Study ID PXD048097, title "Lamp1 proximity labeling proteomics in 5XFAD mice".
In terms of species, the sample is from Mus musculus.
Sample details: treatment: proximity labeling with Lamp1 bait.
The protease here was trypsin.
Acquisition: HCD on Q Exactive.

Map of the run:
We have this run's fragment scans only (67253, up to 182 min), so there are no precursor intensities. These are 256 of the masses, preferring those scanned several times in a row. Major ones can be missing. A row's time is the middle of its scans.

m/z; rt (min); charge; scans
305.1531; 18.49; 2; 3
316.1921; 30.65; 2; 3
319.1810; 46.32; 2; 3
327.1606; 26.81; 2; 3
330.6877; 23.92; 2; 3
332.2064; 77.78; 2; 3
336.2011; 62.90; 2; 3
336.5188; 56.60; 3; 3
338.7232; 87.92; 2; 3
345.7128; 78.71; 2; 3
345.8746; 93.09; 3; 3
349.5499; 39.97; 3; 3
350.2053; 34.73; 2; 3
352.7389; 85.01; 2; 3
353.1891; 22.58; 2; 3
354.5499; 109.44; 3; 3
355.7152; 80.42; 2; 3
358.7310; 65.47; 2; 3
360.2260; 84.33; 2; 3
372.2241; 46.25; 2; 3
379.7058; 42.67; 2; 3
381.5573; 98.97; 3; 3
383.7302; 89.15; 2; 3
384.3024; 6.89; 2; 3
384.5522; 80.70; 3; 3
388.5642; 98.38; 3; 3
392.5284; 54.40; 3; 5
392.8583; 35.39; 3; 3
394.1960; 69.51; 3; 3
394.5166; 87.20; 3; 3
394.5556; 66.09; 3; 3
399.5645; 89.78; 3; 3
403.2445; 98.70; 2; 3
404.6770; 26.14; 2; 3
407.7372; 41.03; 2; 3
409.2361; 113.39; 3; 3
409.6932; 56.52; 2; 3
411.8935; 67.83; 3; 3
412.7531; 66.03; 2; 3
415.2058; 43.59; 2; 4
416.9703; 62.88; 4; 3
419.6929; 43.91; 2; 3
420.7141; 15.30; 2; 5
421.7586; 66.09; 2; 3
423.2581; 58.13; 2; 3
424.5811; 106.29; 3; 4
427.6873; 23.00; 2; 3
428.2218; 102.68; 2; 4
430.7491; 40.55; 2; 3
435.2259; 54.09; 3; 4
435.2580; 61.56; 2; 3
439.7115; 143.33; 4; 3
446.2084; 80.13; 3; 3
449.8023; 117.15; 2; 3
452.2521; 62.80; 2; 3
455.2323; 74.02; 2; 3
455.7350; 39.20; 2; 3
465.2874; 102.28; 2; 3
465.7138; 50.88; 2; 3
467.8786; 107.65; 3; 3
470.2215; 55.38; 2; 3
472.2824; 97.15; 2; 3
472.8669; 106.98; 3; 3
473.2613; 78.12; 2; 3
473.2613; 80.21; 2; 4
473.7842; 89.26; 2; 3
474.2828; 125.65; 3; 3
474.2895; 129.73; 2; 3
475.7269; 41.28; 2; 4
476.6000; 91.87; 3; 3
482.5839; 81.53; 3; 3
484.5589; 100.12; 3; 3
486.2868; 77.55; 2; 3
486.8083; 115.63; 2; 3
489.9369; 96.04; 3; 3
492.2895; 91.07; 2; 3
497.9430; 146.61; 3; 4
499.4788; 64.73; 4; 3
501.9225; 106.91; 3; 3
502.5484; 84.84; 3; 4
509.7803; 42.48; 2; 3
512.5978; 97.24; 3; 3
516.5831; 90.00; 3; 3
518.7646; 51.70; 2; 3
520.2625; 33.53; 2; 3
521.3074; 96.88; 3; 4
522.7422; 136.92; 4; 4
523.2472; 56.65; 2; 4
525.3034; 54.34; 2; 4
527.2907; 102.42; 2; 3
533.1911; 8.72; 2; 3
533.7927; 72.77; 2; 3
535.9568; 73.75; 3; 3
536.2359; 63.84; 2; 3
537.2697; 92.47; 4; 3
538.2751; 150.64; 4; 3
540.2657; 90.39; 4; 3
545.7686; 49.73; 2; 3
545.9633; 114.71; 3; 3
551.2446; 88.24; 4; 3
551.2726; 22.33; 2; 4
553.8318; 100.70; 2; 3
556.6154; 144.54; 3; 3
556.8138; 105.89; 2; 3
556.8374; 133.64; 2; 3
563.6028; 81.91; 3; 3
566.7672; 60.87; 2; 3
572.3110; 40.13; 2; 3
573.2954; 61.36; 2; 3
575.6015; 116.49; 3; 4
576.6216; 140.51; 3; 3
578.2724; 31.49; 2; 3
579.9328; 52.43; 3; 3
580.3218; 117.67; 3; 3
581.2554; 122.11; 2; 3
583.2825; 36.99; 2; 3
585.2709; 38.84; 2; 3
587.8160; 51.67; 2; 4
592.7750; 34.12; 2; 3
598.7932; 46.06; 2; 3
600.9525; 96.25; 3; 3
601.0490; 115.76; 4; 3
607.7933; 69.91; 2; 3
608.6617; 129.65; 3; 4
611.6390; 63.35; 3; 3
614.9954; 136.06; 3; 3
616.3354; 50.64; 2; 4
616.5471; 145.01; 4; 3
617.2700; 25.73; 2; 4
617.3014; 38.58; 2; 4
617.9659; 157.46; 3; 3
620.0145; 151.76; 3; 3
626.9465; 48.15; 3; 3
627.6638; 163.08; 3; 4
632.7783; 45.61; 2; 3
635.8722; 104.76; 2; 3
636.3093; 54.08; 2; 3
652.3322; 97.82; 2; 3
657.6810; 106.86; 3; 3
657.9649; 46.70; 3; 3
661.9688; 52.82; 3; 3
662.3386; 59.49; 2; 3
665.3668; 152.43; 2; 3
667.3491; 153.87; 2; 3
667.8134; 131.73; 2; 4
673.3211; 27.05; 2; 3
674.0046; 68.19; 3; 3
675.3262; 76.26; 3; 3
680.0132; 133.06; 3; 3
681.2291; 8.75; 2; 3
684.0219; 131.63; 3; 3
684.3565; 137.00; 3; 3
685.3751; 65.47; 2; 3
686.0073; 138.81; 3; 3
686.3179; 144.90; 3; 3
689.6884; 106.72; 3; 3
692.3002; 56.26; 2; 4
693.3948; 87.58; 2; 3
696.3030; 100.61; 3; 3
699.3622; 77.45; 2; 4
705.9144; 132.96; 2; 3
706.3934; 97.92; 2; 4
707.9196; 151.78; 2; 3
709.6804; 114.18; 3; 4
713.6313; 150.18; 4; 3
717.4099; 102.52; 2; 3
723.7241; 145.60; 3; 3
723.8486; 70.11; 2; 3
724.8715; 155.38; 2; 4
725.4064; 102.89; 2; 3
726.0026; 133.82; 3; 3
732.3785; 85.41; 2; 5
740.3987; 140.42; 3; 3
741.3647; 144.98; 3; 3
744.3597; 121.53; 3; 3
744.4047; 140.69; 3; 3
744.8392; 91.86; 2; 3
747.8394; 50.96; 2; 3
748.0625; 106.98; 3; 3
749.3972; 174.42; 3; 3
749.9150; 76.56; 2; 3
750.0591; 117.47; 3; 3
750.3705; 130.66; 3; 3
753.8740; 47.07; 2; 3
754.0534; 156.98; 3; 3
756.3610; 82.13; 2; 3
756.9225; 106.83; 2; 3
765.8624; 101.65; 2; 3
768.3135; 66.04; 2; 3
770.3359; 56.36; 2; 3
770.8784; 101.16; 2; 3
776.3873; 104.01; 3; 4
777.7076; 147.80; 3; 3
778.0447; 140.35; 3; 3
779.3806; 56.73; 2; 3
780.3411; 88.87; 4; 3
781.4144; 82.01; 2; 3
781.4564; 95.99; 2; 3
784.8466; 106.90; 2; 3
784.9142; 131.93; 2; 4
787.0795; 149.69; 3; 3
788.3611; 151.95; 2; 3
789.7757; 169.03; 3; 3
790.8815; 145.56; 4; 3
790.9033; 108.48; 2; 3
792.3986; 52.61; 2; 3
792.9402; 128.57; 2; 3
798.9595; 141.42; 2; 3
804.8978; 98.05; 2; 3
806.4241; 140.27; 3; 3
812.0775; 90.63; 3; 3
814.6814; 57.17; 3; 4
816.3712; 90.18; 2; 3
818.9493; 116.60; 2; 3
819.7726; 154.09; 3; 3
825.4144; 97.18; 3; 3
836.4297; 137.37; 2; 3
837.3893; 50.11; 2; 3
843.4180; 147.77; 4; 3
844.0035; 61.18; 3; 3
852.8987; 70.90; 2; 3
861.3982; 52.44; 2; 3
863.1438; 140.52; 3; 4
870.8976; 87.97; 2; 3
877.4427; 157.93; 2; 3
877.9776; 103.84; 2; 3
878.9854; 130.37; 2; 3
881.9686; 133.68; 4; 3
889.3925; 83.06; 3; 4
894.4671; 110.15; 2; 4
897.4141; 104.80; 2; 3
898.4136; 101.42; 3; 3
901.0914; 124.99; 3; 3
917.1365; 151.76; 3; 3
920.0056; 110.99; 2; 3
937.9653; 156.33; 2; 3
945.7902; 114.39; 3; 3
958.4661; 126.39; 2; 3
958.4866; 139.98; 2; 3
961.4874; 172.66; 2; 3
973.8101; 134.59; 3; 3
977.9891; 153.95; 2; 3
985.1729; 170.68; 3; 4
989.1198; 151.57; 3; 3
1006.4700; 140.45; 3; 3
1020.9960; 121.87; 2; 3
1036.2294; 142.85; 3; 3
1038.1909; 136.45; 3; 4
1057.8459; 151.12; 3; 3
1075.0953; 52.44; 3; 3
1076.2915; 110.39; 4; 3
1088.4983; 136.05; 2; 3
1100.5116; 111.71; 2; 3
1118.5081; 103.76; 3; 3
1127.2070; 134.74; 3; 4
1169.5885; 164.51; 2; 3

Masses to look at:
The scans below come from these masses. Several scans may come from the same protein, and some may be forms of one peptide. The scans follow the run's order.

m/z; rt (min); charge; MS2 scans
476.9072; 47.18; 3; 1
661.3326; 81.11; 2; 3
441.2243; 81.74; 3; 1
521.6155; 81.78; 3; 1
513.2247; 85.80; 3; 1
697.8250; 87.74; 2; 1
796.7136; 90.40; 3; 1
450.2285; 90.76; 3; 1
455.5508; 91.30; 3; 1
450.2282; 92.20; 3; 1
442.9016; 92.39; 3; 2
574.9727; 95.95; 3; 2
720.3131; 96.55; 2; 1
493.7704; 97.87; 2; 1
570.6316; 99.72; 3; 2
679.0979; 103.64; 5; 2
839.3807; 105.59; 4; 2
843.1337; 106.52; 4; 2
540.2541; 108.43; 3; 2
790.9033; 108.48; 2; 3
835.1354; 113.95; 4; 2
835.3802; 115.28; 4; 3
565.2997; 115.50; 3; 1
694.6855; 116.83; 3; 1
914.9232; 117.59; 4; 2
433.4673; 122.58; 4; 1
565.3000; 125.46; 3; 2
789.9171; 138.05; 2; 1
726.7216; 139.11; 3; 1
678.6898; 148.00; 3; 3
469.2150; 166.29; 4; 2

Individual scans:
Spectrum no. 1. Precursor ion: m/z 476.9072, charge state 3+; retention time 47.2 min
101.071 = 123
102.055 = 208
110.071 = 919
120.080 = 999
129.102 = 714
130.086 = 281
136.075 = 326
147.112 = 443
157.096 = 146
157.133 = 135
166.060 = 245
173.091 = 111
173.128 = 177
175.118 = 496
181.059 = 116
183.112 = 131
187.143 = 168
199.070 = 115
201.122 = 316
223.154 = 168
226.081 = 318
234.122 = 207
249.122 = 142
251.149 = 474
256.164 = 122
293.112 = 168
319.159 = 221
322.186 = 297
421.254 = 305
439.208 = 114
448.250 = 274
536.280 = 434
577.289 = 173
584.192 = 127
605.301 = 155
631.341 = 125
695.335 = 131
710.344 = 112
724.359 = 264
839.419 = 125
Match: LHFQAHSM(+15.99)GLGSK
Assignment confidence: likely, 65%
Peaks accounted for: immonium Q 101.071, immonium H 110.071, immonium F 120.080, y1-18 129.102, y1-17 130.086, y1 147.112, a2 223.154, b2 251.149, y7-64 631.341, y7 695.335

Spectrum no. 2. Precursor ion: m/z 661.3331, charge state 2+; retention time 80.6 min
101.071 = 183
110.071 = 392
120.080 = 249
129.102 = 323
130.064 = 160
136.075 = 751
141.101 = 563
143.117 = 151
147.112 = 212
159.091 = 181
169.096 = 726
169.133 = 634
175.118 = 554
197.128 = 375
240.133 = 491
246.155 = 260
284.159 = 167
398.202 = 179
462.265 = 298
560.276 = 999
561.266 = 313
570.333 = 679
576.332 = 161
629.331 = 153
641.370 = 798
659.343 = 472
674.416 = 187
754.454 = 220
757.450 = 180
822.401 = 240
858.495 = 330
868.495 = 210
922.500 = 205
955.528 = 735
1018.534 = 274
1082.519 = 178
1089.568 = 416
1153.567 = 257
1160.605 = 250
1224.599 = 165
Match: PAAC(+57.02)TM(+15.99)LVSSLR
Assignment confidence: confident, 99%
Peaks accounted for: a2 141.101, b2 169.096, y1 175.118, b3 240.133, y4 462.265, prec-64^2 629.331, y6 674.416, y7-64 757.450, y8-64 858.495, y8 922.500, y9-64 1018.534, y9 1082.519, y10-64 1089.568, y10 1153.567, y11-64 1160.605, y11 1224.599

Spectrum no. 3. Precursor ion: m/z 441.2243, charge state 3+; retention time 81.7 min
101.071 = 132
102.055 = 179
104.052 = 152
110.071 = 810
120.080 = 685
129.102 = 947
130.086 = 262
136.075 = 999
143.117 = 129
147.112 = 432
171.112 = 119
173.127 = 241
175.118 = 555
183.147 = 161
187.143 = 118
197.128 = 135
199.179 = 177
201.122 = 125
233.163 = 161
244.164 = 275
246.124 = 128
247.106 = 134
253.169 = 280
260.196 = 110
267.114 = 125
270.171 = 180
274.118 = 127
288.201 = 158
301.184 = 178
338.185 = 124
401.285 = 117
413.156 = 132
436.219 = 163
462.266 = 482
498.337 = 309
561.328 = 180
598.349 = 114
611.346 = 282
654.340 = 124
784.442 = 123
Match: PAAC(+57.02)TM(+15.99)LVSSLR
Assignment confidence: possible, 55%
Peaks accounted for: immonium M 104.052, y1 175.118, y2 288.201, y4 462.266, y5 561.328

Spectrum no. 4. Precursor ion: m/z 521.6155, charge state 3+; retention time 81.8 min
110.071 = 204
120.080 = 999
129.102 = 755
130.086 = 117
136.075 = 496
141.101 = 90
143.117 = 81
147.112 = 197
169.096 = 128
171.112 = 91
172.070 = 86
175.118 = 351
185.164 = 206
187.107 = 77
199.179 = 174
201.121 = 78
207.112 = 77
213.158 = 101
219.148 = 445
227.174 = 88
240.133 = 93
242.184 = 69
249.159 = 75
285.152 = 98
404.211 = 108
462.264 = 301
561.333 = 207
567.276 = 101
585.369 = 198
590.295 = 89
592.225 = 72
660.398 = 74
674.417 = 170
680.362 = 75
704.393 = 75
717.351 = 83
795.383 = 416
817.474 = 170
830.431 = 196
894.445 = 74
Against scan 2, the neutral mass is about 241.17 Da heavier. Recurring here: that scan's y1, y4 and y6.
Match: LKPAAC(+57.02)TM(+15.99)LVSSLR
Assignment confidence: probable, 85%
Peaks accounted for: y1 175.118, b2 242.184, y4 462.264, y5 561.333, y6 674.417

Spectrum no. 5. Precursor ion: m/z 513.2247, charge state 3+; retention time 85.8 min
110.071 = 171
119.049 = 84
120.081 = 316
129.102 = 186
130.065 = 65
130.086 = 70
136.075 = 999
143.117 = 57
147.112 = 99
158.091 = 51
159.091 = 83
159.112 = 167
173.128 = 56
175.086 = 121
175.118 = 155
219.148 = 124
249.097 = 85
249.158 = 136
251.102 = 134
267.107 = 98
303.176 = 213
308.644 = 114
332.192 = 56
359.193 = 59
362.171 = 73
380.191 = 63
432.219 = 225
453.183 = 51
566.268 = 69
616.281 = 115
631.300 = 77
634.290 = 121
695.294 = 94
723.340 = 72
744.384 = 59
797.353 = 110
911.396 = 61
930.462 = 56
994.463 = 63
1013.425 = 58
Match: VFDYSEYW(+15.99)EGAR
Assignment confidence: probable, 90%
Peaks accounted for: immonium F 120.081, immonium Y 136.075, y1-17 158.091, immonium W 159.091, y1 175.118, a2 219.148, int(YS) 251.102, y3 303.176, y5-18^2 308.644, b3 362.171, y4 432.219, y5-18 616.281, y5 634.290, y6 797.353, y8 1013.425

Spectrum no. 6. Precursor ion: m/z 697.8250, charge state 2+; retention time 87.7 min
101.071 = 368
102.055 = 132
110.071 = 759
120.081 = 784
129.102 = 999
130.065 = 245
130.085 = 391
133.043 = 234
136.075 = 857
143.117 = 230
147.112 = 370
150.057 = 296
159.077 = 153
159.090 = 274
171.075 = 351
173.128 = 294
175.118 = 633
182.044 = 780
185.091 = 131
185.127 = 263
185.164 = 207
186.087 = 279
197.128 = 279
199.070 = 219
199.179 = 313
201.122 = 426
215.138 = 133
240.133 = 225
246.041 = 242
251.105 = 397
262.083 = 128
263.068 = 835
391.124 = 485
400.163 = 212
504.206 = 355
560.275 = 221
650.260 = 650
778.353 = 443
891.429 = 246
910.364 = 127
Match: DM(+15.99)AGLLKPAAC(+57.02)TM
Assignment confidence: confident, 99%
Peaks accounted for: immonium C(cam) 133.043, y1 150.057, b2-64 199.070, int(PAA) 240.133, y2 251.105, b2 263.068, b4 391.124, int(PAAC(+57.02)) 400.163, b5 504.206, y6 650.260, y7 778.353, y8 891.429

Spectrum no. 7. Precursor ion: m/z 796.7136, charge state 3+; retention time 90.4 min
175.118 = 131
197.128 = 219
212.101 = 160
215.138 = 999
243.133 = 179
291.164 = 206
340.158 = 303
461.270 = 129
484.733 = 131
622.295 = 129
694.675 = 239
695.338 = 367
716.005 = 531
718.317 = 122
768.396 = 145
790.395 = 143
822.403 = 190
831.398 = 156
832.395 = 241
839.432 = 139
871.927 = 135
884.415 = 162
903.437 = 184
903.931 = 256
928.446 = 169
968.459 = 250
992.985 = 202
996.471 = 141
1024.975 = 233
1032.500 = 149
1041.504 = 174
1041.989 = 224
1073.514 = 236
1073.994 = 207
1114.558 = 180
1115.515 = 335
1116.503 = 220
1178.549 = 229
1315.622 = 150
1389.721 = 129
Match: EIPGGQYTNLHFQAHSM(+15.99)GLGSK
Assignment confidence: confident, 99%
Peaks accounted for: int(PGG) 212.101, a2 215.138, b2 243.133, y3 291.164, int(PGGQ) 340.158, y5 461.270, y7 695.338, y20^3 716.005, y8-64 768.396, y15-64^2 790.395, y15^2 822.403, y8 832.395, y9-64 839.432, y16-64^2 871.927, y9 903.437, y16^2 903.931, y19-64^2 992.985, y18^2 996.471, y19^2 1024.975, b10 1073.514, y11-64 1114.558, y11 1178.549, y12 1315.622

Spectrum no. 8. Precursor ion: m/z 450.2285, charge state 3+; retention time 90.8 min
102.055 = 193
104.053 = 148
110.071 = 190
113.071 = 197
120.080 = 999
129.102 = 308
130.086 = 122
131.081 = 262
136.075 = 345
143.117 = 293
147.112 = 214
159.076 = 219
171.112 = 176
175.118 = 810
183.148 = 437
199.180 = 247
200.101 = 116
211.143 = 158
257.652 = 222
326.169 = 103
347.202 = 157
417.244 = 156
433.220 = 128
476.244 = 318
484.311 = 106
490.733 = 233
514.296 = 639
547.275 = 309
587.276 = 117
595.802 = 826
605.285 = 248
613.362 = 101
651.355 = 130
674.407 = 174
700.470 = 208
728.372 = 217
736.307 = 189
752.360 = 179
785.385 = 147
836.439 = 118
Match: GTPLDTEVPLER, carrying a sodium ion in place of a proton (+21.982 Da) at an undetermined site
Assignment confidence: probable, 90%
Peaks accounted for: immonium E 102.055, a2 131.081, b2 159.076, y1 175.118, y4^2 257.652, int(PLD) 326.169, y3 417.244, y7^2 433.220, y8^2 490.733, y4 514.296, y9^2 547.275, y10^2 595.802, y5 613.362, b7 736.307

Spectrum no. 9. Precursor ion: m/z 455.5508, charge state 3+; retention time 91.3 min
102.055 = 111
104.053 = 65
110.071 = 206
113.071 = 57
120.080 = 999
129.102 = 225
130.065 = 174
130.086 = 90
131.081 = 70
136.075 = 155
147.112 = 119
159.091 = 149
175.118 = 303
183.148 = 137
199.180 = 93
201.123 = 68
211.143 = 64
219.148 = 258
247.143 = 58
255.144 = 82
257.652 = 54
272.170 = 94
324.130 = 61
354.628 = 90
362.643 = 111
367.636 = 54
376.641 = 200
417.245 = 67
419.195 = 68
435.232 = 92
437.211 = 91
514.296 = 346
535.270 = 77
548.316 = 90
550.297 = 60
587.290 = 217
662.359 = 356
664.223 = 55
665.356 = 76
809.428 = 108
Match: GTPLDTEVPLER with a calcium ion in place of two protons (+37.947 Da); the site is not settled
Assignment confidence: possible, 40%
Peaks accounted for: immonium E 102.055, a2 131.081, y1 175.118, y4^2 257.652, y3 417.245, y4 514.296

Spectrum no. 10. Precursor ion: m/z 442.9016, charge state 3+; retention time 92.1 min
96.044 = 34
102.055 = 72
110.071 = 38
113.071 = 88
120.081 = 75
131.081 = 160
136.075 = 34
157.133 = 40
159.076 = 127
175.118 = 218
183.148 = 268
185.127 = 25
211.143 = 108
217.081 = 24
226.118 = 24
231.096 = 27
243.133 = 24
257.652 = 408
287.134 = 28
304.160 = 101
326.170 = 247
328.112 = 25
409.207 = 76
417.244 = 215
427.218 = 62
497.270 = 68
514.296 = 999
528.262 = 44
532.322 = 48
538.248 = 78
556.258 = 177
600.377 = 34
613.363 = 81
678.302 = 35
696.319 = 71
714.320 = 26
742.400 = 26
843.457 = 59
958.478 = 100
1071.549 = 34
Relative to scan 8, this peptide measures about 21.98 Da lighter. Recurring here: that scan's b2, y1, y3, y4, y4^2 and y5.
Match: GTPLDTEVPLER
Assignment confidence: confident, 99%
Peaks accounted for: immonium E 102.055, a2 131.081, b2 159.076, y1 175.118, int(PL-28) 183.148, int(PL) 211.143, int(DT) 217.081, int(TE) 231.096, int(LE) 243.133, y4^2 257.652, y2-17 287.134, y2 304.160, int(PLD) 326.170, y3 417.244, int(TPLD) 427.218, y4-17 497.270, y4 514.296, int(PLDTE) 556.258, y5 613.363, b7-18 696.319, y6 742.400, y7 843.457, y8 958.478

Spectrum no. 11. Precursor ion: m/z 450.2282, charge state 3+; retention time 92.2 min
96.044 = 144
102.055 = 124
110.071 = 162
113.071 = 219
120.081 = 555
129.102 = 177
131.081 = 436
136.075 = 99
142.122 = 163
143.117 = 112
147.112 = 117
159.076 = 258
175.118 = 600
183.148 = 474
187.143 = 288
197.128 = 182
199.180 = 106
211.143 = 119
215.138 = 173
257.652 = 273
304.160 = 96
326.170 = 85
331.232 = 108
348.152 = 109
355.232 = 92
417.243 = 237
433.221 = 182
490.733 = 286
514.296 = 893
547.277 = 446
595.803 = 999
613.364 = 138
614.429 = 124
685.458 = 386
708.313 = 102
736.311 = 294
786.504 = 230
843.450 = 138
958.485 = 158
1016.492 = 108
The same precursor as scan 8. A modification may sit on another residue here, which would move the fragments between the two sites. Recurring here: that scan's y1, y3, y4, y4^2, y5, y8^2, y9^2 and y10^2.
Match: GTPLDTEVPLER and a sodium ion in place of a proton (+21.982 Da), position not fixed by the fragments
Assignment confidence: probable, 90%
Peaks accounted for: immonium E 102.055, a2 131.081, b2 159.076, y1 175.118, int(PL-28) 183.148, int(VP) 197.128, int(PL) 211.143, y4^2 257.652, y2 304.160, int(EVP) 326.170, int(PLD(+21.98)) 348.152, y3 417.243, y8^2 490.733, y4 514.296, y9^2 547.277, y10^2 595.803, y5 613.364, a7 708.313, b7 736.311, y7 843.450

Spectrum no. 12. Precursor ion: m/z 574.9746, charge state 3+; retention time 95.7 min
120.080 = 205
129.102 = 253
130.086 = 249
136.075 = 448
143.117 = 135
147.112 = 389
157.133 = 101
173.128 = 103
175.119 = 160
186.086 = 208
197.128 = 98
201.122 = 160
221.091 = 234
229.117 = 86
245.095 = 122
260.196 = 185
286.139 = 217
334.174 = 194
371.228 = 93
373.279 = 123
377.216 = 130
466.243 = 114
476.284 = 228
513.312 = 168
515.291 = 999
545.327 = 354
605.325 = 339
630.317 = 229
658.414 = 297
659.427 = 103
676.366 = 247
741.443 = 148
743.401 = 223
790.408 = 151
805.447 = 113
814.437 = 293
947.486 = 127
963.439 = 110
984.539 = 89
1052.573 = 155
Match: K(+14.02)AYVEANQM(+15.99)LGDLIK
Assignment confidence: probable, 90%
Peaks accounted for: y1-18 129.102, y1-17 130.086, immonium Y 136.075, y1 147.112, b2-17 197.128, y2 260.196, int(LGD) 286.139, int(AYV) 334.174, y3 373.279, b3 377.216, b4 476.284, y5 545.327, b5 605.325, y6 658.414, b6 676.366, y7-64 741.443, b7 790.408, y7 805.447

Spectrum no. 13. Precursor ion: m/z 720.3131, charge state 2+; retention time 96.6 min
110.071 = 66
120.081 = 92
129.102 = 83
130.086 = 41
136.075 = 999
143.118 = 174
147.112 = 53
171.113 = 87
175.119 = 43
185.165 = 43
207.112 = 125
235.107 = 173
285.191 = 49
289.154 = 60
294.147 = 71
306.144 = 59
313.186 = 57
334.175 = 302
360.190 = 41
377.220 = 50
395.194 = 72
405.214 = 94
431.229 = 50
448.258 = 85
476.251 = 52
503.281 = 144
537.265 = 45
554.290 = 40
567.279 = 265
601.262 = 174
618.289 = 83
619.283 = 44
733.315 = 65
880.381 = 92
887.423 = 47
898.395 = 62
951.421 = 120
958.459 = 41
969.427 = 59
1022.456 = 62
Match: GLYAAFDC(+47.98)TATMK
Assignment confidence: unlikely, 35%
Peaks accounted for: immonium F 120.081, y1-18 129.102, y1-17 130.086, immonium Y 136.075, a2 143.118, y1 147.112, b2 171.113, int(YA-28) 207.112, int(YA) 235.107, int(YAA) 306.144, b3 334.175, a4 377.220, b4 405.214, a5 448.258, b5 476.251

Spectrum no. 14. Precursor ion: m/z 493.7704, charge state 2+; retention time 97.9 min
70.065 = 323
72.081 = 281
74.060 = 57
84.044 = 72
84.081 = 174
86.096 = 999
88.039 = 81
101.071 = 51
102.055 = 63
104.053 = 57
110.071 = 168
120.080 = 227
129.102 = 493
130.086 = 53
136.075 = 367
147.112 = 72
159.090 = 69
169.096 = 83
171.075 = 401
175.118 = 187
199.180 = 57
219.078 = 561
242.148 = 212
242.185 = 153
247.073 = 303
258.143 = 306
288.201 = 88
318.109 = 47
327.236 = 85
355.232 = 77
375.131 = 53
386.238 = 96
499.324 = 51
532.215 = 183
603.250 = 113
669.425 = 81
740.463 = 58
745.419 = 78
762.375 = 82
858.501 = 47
Match: DMAGLLKPAA
Assignment confidence: confident, 99%
Peaks accounted for: immonium P 70.065, immonium K-17 84.081, immonium L/I 86.096, a1 88.039, immonium M 104.053, int(PA) 169.096, a2 219.078, int(AGL) 242.148, int(LK) 242.185, b2 247.073, y3 258.143, b3 318.109, int(AGLL) 355.232, b4 375.131, y4 386.238, y5 499.324, y7 669.425, y8 740.463

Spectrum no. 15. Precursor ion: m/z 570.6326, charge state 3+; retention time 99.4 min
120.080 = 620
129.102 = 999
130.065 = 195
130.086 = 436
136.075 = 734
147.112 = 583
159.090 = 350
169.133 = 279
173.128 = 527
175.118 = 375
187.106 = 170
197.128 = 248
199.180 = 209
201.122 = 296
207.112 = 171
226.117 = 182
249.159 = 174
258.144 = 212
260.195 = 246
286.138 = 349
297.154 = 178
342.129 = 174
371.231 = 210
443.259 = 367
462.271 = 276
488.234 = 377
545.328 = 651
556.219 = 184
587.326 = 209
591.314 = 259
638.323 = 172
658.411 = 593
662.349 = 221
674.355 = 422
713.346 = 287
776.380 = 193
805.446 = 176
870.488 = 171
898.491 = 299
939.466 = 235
Match: KAYVEANQM(+15.99)LGDLIK with an M+1 precursor
Assignment confidence: possible, 50%
Alternatives: KAYVEANQ(+0.98)M(+15.99)LGDLIK - unlikely, 30%; KAYVEAN(+0.98)QM(+15.99)LGDLIK - unlikely, 10%
Peaks accounted for, assuming the first: y1-18 129.102, y1-17 130.086, immonium Y 136.075, y1 147.112, y2 260.195, int(LGD) 286.138, b4 462.271, y5 545.328, b5 591.314, y6 658.411, b6 662.349, y7 805.446

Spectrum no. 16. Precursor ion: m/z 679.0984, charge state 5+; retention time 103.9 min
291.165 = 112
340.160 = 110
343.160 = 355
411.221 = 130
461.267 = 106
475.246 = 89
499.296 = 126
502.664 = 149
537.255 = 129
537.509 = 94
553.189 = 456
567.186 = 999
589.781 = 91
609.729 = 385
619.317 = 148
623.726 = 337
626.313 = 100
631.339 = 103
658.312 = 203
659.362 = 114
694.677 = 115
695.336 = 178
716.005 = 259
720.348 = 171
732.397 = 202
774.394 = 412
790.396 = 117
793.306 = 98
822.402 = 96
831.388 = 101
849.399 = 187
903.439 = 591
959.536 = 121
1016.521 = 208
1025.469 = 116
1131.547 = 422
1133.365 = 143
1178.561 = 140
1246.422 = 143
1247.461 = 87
Match: SGNSDVYENEIPGGQYTNLHFQAHSM(+15.99)GLGSK with a calcium ion in place of two protons (+37.947 Da) (unlocalised)
Assignment confidence: possible, 40%
Peaks accounted for: y3 291.165, int(PGGQ) 340.160, y5 461.267, y11^2 589.781, y12-64^2 626.313, y7-64 631.339, y12^2 658.312, y7 695.336, y20^3 716.005, y15-64^2 790.396, y15^2 822.402, y9 903.439, b10 1133.365, y11 1178.561

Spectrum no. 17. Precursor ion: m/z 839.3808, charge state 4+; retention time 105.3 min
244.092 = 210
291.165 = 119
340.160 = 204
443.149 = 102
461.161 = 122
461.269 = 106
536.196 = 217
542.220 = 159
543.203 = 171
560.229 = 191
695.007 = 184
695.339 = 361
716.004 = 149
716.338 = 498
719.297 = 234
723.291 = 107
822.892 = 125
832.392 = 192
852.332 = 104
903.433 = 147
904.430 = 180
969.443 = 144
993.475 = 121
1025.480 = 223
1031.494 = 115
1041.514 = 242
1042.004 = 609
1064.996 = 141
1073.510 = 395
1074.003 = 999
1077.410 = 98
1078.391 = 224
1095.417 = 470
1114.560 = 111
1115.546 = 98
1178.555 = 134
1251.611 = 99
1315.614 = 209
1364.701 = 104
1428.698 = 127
Compared with scan 7, the neutral mass is about 966.38 Da heavier. Recurring here: scan 7's y3, y5, y7, y8, y9, y11 and y12.
Match: SGNSDVYENEIPGGQYTN(+0.98)LHFQAHSM(+15.99)GLGSK
Assignment confidence: probable, 90%
Peaks accounted for: int(EN) 244.092, y3 291.165, int(PGGQ) 340.160, b5-18 443.149, b5 461.161, y5 461.269, int(YENE) 536.196, b6-18 542.220, b6-17 543.203, b6 560.229, y7 695.339, y20^3 716.338, b7 723.291, y15^2 822.892, y8 832.392, b8 852.332, y9 903.433, y16^2 904.430, y19-64^2 993.475, y19^2 1025.480, y10 1031.494, y20-64^2 1042.004, y20-18^2 1064.996, y20^2 1074.003, b10-18 1077.410, b10-17 1078.391, b10 1095.417, y11-64 1114.560, y11 1178.555, y12-64 1251.611, y12 1315.614, y13-64 1364.701, y13 1428.698

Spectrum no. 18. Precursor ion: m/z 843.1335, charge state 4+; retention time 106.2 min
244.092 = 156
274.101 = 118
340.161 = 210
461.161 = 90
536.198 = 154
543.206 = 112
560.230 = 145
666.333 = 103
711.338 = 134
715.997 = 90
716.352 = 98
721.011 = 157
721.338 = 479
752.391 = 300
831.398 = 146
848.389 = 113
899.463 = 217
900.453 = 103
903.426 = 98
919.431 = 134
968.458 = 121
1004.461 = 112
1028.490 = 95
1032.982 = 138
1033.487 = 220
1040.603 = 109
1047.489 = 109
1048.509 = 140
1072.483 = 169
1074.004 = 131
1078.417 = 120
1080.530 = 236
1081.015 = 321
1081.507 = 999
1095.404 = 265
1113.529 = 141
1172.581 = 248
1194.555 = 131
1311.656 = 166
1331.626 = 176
Match: SGNSDVYENEIPGGQYTNLHFQAHSM(+31.99)GLGSK
Assignment confidence: unlikely, 35%
Peaks accounted for: int(EN) 244.092, int(PGGQ) 340.161, b5 461.161, int(YENE) 536.198, b6-17 543.206, b6 560.230, y7 711.338, y20^3 721.338, y8 848.389, y16-17^2 903.426, y9 919.431, y18^2 1004.461, y19^2 1032.982, y19^2 13C 1033.487, y10 1047.489, y20^2 1081.507, b10 1095.404, y11 1194.555, y12 1331.626

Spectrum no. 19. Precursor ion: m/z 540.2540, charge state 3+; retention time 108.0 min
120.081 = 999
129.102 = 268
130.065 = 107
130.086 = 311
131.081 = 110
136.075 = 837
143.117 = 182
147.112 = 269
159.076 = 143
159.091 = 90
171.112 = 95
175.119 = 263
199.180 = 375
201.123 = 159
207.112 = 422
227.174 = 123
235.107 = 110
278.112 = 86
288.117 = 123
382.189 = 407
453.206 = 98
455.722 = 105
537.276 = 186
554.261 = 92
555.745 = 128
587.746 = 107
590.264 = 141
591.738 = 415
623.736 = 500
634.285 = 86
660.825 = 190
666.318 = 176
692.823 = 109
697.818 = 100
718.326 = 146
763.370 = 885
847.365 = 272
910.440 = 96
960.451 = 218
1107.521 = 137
Match: not identified

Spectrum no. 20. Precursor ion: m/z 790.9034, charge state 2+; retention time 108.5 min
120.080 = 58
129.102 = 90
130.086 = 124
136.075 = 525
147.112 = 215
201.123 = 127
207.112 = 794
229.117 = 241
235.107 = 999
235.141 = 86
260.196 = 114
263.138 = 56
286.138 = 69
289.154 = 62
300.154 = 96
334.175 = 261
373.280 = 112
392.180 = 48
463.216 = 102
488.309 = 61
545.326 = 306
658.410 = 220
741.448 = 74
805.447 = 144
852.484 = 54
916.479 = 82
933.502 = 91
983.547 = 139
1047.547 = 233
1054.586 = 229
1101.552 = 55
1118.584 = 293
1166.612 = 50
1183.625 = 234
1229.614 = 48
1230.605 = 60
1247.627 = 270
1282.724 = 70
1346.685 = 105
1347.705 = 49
Relative to scan 12, the neutral mass is about 142.11 Da lighter. Shared peaks include that scan's y1, y2, y3, y5, y6 and y7. Moved by the same mass: scan 12's b3 to 235.107 (b2 here), b4 to 334.175 (b3 here), b5 to 463.216 (b4 here).
Match: AYVEANQM(+15.99)LGDLIK
Assignment confidence: confident, 99%
Peaks accounted for: y1-18 129.102, y1-17 130.086, immonium Y 136.075, y1 147.112, int(VE-28) 201.123, a2 207.112, int(VE) 229.117, b2 235.107, int(YV-28) 235.141, y2 260.196, int(YV) 263.138, int(LGD) 286.138, int(VEA) 300.154, b3 334.175, y3 373.280, int(YVE) 392.180, b4 463.216, y4 488.309, y5 545.326, y6 658.410, y7-64 741.448, y7 805.447, y8-17 916.479, y8 933.502, y9-64 983.547, y9 1047.547, y10-64 1054.586, y10-17 1101.552, y10 1118.584, y11-64 1183.625, y11-18 1229.614, y11-17 1230.605, y11 1247.627, y12 1346.685

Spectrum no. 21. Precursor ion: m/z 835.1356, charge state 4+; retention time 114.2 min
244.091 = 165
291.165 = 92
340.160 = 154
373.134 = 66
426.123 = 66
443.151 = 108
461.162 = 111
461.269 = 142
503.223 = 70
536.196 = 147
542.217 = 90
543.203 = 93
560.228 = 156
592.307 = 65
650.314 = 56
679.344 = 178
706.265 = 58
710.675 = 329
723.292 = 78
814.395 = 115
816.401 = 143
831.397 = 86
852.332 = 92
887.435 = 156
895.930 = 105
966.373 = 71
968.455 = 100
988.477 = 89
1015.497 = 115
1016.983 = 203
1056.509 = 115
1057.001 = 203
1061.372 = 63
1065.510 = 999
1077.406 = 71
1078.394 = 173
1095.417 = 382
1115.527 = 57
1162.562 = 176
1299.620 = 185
Against scan 17, the neutral mass is about 16.98 Da lighter. Shared peaks include that scan's b5, b6, b7, b8, b10, y3 and y5. Shifted by that mass, divided by the ion's charge: that scan's y15^2 to 814.395, y16^2 to 895.930, y19^2 to 1016.983, y20^2 to 1065.510, y20^3 to 710.675.
Match: SGNSDVYENEIPGGQYTNLHFQAHSMGLGSK
Assignment confidence: confident, 99%
Peaks accounted for: int(EN) 244.091, y3 291.165, int(PGGQ) 340.160, int(ENE) 373.134, b5-18 443.151, b5 461.162, y5 461.269, int(PGGQY) 503.223, int(YENE) 536.196, b6-18 542.217, b6-17 543.203, b6 560.228, y6 592.307, y12^2 650.314, y7 679.344, b7-17 706.265, y20^3 710.675, b7 723.292, y15^2 814.395, y8 816.401, b8 852.332, y9 887.435, y16^2 895.930, b9 966.373, y18^2 988.477, y10 1015.497, y19^2 1016.983, y20-18^2 1056.509, y20-17^2 1057.001, y20^2 1065.510, b10-18 1077.406, b10-17 1078.394, b10 1095.417, y11 1162.562, y12 1299.620

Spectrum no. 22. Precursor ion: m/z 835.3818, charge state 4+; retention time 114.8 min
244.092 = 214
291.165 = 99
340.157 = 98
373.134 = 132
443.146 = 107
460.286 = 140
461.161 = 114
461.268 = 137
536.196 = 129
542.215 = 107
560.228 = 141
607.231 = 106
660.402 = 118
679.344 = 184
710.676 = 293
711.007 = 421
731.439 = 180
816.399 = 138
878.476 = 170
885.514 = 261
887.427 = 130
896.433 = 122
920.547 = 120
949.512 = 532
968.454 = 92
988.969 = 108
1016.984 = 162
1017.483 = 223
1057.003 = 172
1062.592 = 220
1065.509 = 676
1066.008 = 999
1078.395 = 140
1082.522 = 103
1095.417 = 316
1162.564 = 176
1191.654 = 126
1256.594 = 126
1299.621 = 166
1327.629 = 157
Relative to scan 21, the neutral mass is about 0.98 Da heavier. The peaks in common include that scan's b10, y3, y5, y7, y8, y9, y11 and y12. Shifted by that mass, divided by the ion's charge: scan 21's y16^2 to 896.433, y18^2 to 988.969, y19^2 to 1017.483, y20^2 to 1066.008, y20^3 to 711.007.
Match: SGNSDVYENEIPGGQYTN(+0.98)LHFQAHSMGLGSK
Assignment confidence: likely, 65%
Alternatives: SGNSDVYENEIPGGQ(+0.98)YTNLHFQAHSMGLGSK - unlikely, 15%; SGNSDVYENEIPGGQYTNLHFQAHSMGLGSK with an M+1 precursor - unlikely, 10%
Peaks accounted for, assuming the first: int(EN) 244.092, y3 291.165, int(PGGQ) 340.157, int(ENE) 373.134, b5-18 443.146, b5 461.161, y5 461.268, int(YENE) 536.196, b6-18 542.215, b6 560.228, y7 679.344, y20^3 711.007, y8 816.399, y9 887.427, y16^2 896.433, y18^2 988.969, y19^2 1017.483, y20-18^2 1057.003, y29^3 1065.509, y20^2 1066.008, b10-17 1078.395, b10 1095.417, y11 1162.564, y12 1299.621

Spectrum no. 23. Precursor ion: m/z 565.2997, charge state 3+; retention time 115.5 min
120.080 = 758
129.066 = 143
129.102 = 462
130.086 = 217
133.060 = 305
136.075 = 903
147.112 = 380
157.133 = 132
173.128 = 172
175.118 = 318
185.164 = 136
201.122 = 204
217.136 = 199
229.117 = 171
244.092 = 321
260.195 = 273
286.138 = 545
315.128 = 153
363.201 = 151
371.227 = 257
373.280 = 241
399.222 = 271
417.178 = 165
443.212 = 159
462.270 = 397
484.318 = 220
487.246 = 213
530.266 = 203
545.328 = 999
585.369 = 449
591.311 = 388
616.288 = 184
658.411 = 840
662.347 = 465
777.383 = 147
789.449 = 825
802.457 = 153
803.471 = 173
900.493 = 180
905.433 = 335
Against scan 12, this peptide measures about 29.02 Da lighter. The peaks in common include that scan's y1, y2, y3, y5 and y6.
Match: KAYVEAN(+0.98)QMLGDLIK
Assignment confidence: probable, 90%
Alternatives: KAYVEANQ(+0.98)MLGDLIK - unlikely, 5%
Peaks accounted for, assuming the first: y1-18 129.102, y1-17 130.086, immonium Y 136.075, y1 147.112, int(VE-28) 201.122, int(VE) 229.117, int(N(+0.98)Q) 244.092, y2 260.195, int(LGD) 286.138, int(AN(+0.98)Q) 315.128, b3 363.201, y3 373.280, int(LGDL) 399.222, int(MLGD) 417.178, b4 462.270, y5 545.328, b5 591.311, y6 658.411, b6 662.347, b7 777.383, y7 789.449, b8 905.433

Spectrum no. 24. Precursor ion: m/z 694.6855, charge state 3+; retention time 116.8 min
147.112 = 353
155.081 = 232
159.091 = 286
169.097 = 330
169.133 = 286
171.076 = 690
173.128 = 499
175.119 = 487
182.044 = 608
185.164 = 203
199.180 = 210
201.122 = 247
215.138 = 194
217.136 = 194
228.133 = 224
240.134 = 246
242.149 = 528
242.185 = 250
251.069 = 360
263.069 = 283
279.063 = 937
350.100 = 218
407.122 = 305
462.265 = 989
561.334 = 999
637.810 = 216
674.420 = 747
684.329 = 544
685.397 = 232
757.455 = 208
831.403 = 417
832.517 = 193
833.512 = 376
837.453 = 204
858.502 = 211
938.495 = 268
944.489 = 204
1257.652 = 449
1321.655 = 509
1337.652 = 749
Match: DM(+31.99)AGLLKPAAC(+57.02)TM(+15.99)LVSSLR
Assignment confidence: possible, 40%
Peaks accounted for: y1 175.119, int(PAA) 240.134, int(AGL) 242.149, a2 251.069, b2 279.063, b3 350.100, b4 407.122, y4 462.265, y5 561.334, y6 674.420, y7-64 757.455, y8-64 858.502, y12-64 1257.652, y12 1321.655

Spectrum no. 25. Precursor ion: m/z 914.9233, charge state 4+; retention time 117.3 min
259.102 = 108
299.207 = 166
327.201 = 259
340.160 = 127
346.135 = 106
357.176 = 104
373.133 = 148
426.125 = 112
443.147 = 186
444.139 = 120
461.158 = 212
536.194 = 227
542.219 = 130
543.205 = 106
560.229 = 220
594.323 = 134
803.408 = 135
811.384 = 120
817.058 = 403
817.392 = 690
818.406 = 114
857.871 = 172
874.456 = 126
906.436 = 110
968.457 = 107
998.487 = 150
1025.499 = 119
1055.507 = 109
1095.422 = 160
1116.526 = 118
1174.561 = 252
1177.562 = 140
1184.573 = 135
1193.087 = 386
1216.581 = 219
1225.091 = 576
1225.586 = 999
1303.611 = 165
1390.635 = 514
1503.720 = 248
Match: SGNSDVYENEIPGGQYTNLHFQAHSM(+15.99)GLGSK(+27.99)FK
Assignment confidence: unlikely, 30%
Alternatives: SGNSDVYENEIPGGQYTNLHFQAHSM(+15.99)GLGS(+27.99)KFK - unlikely, 10%
Peaks accounted for, assuming the first: b3 259.102, int(PGGQ) 340.160, b4 346.135, int(NEI) 357.176, int(ENE) 373.133, b5-18 443.147, b5-17 444.139, b5 461.158, int(YENE) 536.194, b6-18 542.219, b6-17 543.205, b6 560.229, y5 594.323, y22^3 817.058, y22^3 13C 817.392, y9 998.487, y18^2 1055.507, b10 1095.422, y22-64^2 1193.087, y22-17^2 1216.581, y22^2 1225.091, y22^2 13C 1225.586

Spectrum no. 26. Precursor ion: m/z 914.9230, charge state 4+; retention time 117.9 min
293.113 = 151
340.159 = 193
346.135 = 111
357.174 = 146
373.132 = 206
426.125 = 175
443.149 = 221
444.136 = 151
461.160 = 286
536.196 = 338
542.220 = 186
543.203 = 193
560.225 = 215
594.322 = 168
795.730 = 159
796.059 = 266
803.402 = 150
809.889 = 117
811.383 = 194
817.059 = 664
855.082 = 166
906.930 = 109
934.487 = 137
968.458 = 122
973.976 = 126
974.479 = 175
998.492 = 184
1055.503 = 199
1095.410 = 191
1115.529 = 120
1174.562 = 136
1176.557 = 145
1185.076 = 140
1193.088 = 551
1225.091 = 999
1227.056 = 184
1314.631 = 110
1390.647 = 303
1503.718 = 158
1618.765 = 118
Match: SGNSDVYENEIPGGQYTNLHFQAHSM(+15.99)GLGSK(+27.99)FK
Assignment confidence: unlikely, 35%
Peaks accounted for: int(YE) 293.113, int(PGGQ) 340.159, b4 346.135, int(NEI) 357.174, int(ENE) 373.132, b5-18 443.149, b5-17 444.136, b5 461.160, int(YENE) 536.196, b6-18 542.220, b6-17 543.203, b6 560.225, y5 594.322, y14^2 809.889, y22^3 817.059, y17^2 973.976, y17^2 13C 974.479, y9 998.492, y18^2 1055.503, b10 1095.410, y21^2 1176.557, y22-64^2 1193.088, y22^2 1225.091, y14 1618.765

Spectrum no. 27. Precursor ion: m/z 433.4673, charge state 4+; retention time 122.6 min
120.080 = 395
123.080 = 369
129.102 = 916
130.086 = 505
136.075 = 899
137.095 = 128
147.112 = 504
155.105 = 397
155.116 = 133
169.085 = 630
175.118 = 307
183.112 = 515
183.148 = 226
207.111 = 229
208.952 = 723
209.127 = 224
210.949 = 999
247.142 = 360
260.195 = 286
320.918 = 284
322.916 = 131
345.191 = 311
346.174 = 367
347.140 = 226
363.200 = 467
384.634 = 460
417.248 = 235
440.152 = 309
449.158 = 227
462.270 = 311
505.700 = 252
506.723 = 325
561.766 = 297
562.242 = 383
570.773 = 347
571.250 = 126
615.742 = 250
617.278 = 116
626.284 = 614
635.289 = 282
Match: KAYVEANQMLGDLIK plus a calcium ion in place of two protons (+37.947 Da), site not determined
Assignment confidence: possible, 40%
Peaks accounted for: y1-18 129.102, y1-17 130.086, immonium Y 136.075, y1 147.112, b2-17 183.112, y2 260.195, b3-18 345.191, b3-17 346.174, b3 363.200, b4 462.270, y10-18^2 561.766, y10^2 570.773, y11-18^2 626.284, y11^2 635.289

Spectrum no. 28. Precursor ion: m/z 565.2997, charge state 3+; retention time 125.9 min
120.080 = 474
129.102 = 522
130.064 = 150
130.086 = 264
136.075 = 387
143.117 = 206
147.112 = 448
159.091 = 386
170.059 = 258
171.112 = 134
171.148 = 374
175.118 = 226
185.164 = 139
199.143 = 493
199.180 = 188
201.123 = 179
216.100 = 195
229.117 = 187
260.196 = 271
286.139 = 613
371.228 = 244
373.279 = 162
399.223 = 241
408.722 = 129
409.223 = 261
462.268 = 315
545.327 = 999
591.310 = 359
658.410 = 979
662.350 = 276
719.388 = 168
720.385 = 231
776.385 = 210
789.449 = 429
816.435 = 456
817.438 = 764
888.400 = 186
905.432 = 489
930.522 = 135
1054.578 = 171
Same precursor as scan 23, but 10 min later. A modification may sit on another residue here, which would move the fragments between the two sites. Shared peaks include scan 23's b6, b8, y1, y2, y3, y5, y6 and y7.
Match: KAYVEANQ(+0.98)MLGDLIK
Assignment confidence: probable, 90%
Alternatives: KAYVEAN(+0.98)QMLGDLIK - unlikely, 10%
Peaks accounted for, assuming the first: y1-18 129.102, y1-17 130.086, immonium Y 136.075, int(LG-28) 143.117, y1 147.112, int(LG) 171.112, int(VE-28) 201.123, int(VE) 229.117, y2 260.196, int(LGD) 286.139, y3 373.279, int(LGDL) 399.223, b4 462.268, y5 545.327, b5 591.310, y6 658.410, b6 662.350, b7 776.385, y7 789.449, b8-17 888.400, b8 905.432

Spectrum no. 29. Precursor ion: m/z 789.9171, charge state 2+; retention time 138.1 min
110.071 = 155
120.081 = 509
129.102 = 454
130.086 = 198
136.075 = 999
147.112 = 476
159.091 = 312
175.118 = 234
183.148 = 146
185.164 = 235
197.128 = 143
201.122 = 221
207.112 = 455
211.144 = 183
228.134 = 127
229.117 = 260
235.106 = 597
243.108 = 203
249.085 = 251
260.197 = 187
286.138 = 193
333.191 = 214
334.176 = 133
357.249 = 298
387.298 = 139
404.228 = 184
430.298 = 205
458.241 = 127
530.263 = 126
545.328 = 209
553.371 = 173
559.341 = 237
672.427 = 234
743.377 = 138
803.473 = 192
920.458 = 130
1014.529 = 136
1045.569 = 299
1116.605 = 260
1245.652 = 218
Match: none found

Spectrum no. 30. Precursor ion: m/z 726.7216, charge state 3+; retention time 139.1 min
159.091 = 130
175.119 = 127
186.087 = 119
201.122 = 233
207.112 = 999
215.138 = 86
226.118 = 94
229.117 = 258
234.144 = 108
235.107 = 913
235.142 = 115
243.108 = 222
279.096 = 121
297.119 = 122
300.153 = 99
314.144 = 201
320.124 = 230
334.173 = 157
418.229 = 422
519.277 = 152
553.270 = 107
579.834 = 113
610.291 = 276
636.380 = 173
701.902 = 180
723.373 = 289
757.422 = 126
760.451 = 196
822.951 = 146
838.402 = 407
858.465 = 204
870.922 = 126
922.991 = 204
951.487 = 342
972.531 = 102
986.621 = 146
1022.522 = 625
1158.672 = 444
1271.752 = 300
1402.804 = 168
Relative to scan 20, this peptide measures about 597.35 Da heavier. Shared peaks include that scan's b2 and b3. Shifted by that mass: that scan's y7 to 1402.804 (y13 here).
Match: AYVEANQMLGDLIK(+14.02)VTPSSK
Assignment confidence: probable, 90%
Peaks accounted for: int(AN) 186.087, int(VT) 201.122, a2 207.112, int(VE) 229.117, y2 234.144, b2 235.107, int(NQ) 243.108, int(VEA) 300.153, int(ANQ) 314.144, b3 334.173, y4 418.229, y5 519.277, y11^2 579.834, y12^2 636.380, y13^2 701.902, y14-17^2 757.422, y7 760.451, y15^2 822.951, y16^2 858.465, y17^2 922.991, y18^2 972.531, y9 986.621, y11 1158.672, y12 1271.752, y13 1402.804

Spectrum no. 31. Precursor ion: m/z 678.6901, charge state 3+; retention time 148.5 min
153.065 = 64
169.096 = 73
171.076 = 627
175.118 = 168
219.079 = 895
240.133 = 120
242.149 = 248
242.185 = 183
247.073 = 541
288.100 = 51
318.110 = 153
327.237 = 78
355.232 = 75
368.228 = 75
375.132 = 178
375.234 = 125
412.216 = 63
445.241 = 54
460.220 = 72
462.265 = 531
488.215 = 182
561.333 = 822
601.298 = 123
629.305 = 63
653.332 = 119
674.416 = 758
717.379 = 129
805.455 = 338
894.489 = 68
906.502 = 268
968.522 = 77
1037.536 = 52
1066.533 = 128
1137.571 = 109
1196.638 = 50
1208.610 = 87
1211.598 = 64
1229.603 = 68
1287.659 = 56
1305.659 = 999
Against scan 14, this peptide measures about 1047.52 Da heavier. Recurring here: that scan's b2, b3 and b4. Moved by the same mass: that scan's y3 to 1305.659 (y12 here).
Match: DMAGLLKPAAC(+57.02)TMLVSSLR
Assignment confidence: confident, 99%
Peaks accounted for: int(PA) 169.096, y1 175.118, a2 219.079, int(PAA) 240.133, int(AGL) 242.149, int(LK) 242.185, b2 247.073, b3 318.110, int(AGLL) 355.232, int(KPAA) 368.228, b4 375.132, y3 375.234, y4-17 445.241, a5 460.220, y4 462.265, b5 488.215, y5 561.333, b6 601.298, y12^2 653.332, y6 674.416, y13^2 717.379, y7 805.455, y17^2 894.489, y8 906.502, b10 968.522, y9 1066.533, y10 1137.571, y11 1208.610, b12 1229.603, y12-18 1287.659, y12 1305.659

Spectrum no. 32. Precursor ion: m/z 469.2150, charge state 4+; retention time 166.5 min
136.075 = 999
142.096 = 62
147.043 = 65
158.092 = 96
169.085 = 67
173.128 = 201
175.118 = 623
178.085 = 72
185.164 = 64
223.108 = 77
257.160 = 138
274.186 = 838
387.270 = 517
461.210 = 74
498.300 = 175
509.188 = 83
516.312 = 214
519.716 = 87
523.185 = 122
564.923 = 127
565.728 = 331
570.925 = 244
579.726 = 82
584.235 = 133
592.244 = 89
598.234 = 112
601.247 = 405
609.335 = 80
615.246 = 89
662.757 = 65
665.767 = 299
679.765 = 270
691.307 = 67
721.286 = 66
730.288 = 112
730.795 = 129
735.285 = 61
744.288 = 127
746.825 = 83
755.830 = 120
Match: YSLEYYMGLAEELVR plus a calcium ion in place of two protons (+37.947 Da), site not determined
Assignment confidence: possible, 40%
Peaks accounted for: immonium Y 136.075, y1-17 158.092, y1 175.118, a2 223.108, y2-17 257.160, y2 274.186, y3 387.270, y4-18 498.300, int(E(+37.95)ELV) 509.188, y4 516.312, y11^2 691.307, y12-18^2 746.825, y12^2 755.830

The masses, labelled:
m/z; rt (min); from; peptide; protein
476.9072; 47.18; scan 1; LHFQAHSM(+15.99)GLGSK (uncertain); Pc, if the peptide is right
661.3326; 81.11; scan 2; PAAC(+57.02)TM(+15.99)LVSSLR; Pc
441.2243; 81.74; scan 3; PAAC(+57.02)TM(+15.99)LVSSLR (uncertain); Pc, if the peptide is right
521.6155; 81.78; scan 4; LKPAAC(+57.02)TM(+15.99)LVSSLR; Pc
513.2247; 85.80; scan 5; VFDYSEYW(+15.99)EGAR; Pc
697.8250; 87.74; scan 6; DM(+15.99)AGLLKPAAC(+57.02)TM; Pc
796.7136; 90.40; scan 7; EIPGGQYTNLHFQAHSM(+15.99)GLGSK; Pc
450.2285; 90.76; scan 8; GTPLDTEVPLER, carrying a sodium ion in place of a proton (+21.982 Da) at an undetermined site; Pc
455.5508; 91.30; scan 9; GTPLDTEVPLER + a calcium ion in place of two protons (+37.947 Da) (site open) (only a guess); Pc, if the peptide is right
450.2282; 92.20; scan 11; GTPLDTEVPLER + a sodium ion in place of a proton (+21.982 Da) (site open); Pc
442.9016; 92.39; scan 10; GTPLDTEVPLER; Pc
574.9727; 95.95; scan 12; K(+14.02)AYVEANQM(+15.99)LGDLIK; Pc
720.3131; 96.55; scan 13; GLYAAFDC(+47.98)TATMK (only a guess); Pc, if the peptide is right
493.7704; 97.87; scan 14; DMAGLLKPAA; Pc
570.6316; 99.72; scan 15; KAYVEANQM(+15.99)LGDLIK with an M+1 precursor (modification uncertain); Pc
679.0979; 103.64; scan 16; SGNSDVYENEIPGGQYTNLHFQAHSM(+15.99)GLGSK with a calcium ion in place of two protons (+37.947 Da); the site is not settled (only a guess); Pc, if the peptide is right
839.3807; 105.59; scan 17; SGNSDVYENEIPGGQYTN(+0.98)LHFQAHSM(+15.99)GLGSK; Pc
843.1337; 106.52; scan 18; SGNSDVYENEIPGGQYTNLHFQAHSM(+31.99)GLGSK (only a guess); Pc, if the peptide is right
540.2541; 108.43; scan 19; not assigned; -
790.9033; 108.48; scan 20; AYVEANQM(+15.99)LGDLIK; Pc
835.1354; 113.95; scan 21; SGNSDVYENEIPGGQYTNLHFQAHSMGLGSK; Pc
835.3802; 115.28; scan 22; SGNSDVYENEIPGGQYTN(+0.98)LHFQAHSMGLGSK (modification uncertain); Pc
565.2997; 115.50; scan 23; KAYVEAN(+0.98)QMLGDLIK (site uncertain); Pc
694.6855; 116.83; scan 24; DM(+31.99)AGLLKPAAC(+57.02)TM(+15.99)LVSSLR (only a guess); Pc, if the peptide is right
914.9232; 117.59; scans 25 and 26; SGNSDVYENEIPGGQYTNLHFQAHSM(+15.99)GLGSK(+27.99)FK (only a guess); Pc, if the peptide is right
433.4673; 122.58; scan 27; KAYVEANQMLGDLIK with a calcium ion in place of two protons (+37.947 Da) (unlocalised) (only a guess); Pc, if the peptide is right
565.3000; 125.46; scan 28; KAYVEANQ(+0.98)MLGDLIK (site uncertain); Pc
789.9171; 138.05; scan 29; not assigned; -
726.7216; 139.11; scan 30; AYVEANQMLGDLIK(+14.02)VTPSSK; Pc
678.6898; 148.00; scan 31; DMAGLLKPAAC(+57.02)TMLVSSLR; Pc
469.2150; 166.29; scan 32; YSLEYYMGLAEELVR with a calcium ion in place of two protons (+37.947 Da); the site is not settled (only a guess); Pc, if the peptide is right

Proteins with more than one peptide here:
- Scans 2, 4, 5, 6, 7, 8, 10, 11, 12, 14, 15, 17, 20, 21, 22, 23, 28, 30 and 31: 12 peptides of Pyruvate carboxylase, mitochondrial (Pc, Q05920). These scans cover residues 742-760, 819-842, 856-886 and 892-912 of its 1178 residues. Scans 1, 3, 9, 13, 16, 18, 24, 25, 26, 27 and 32 may belong here too.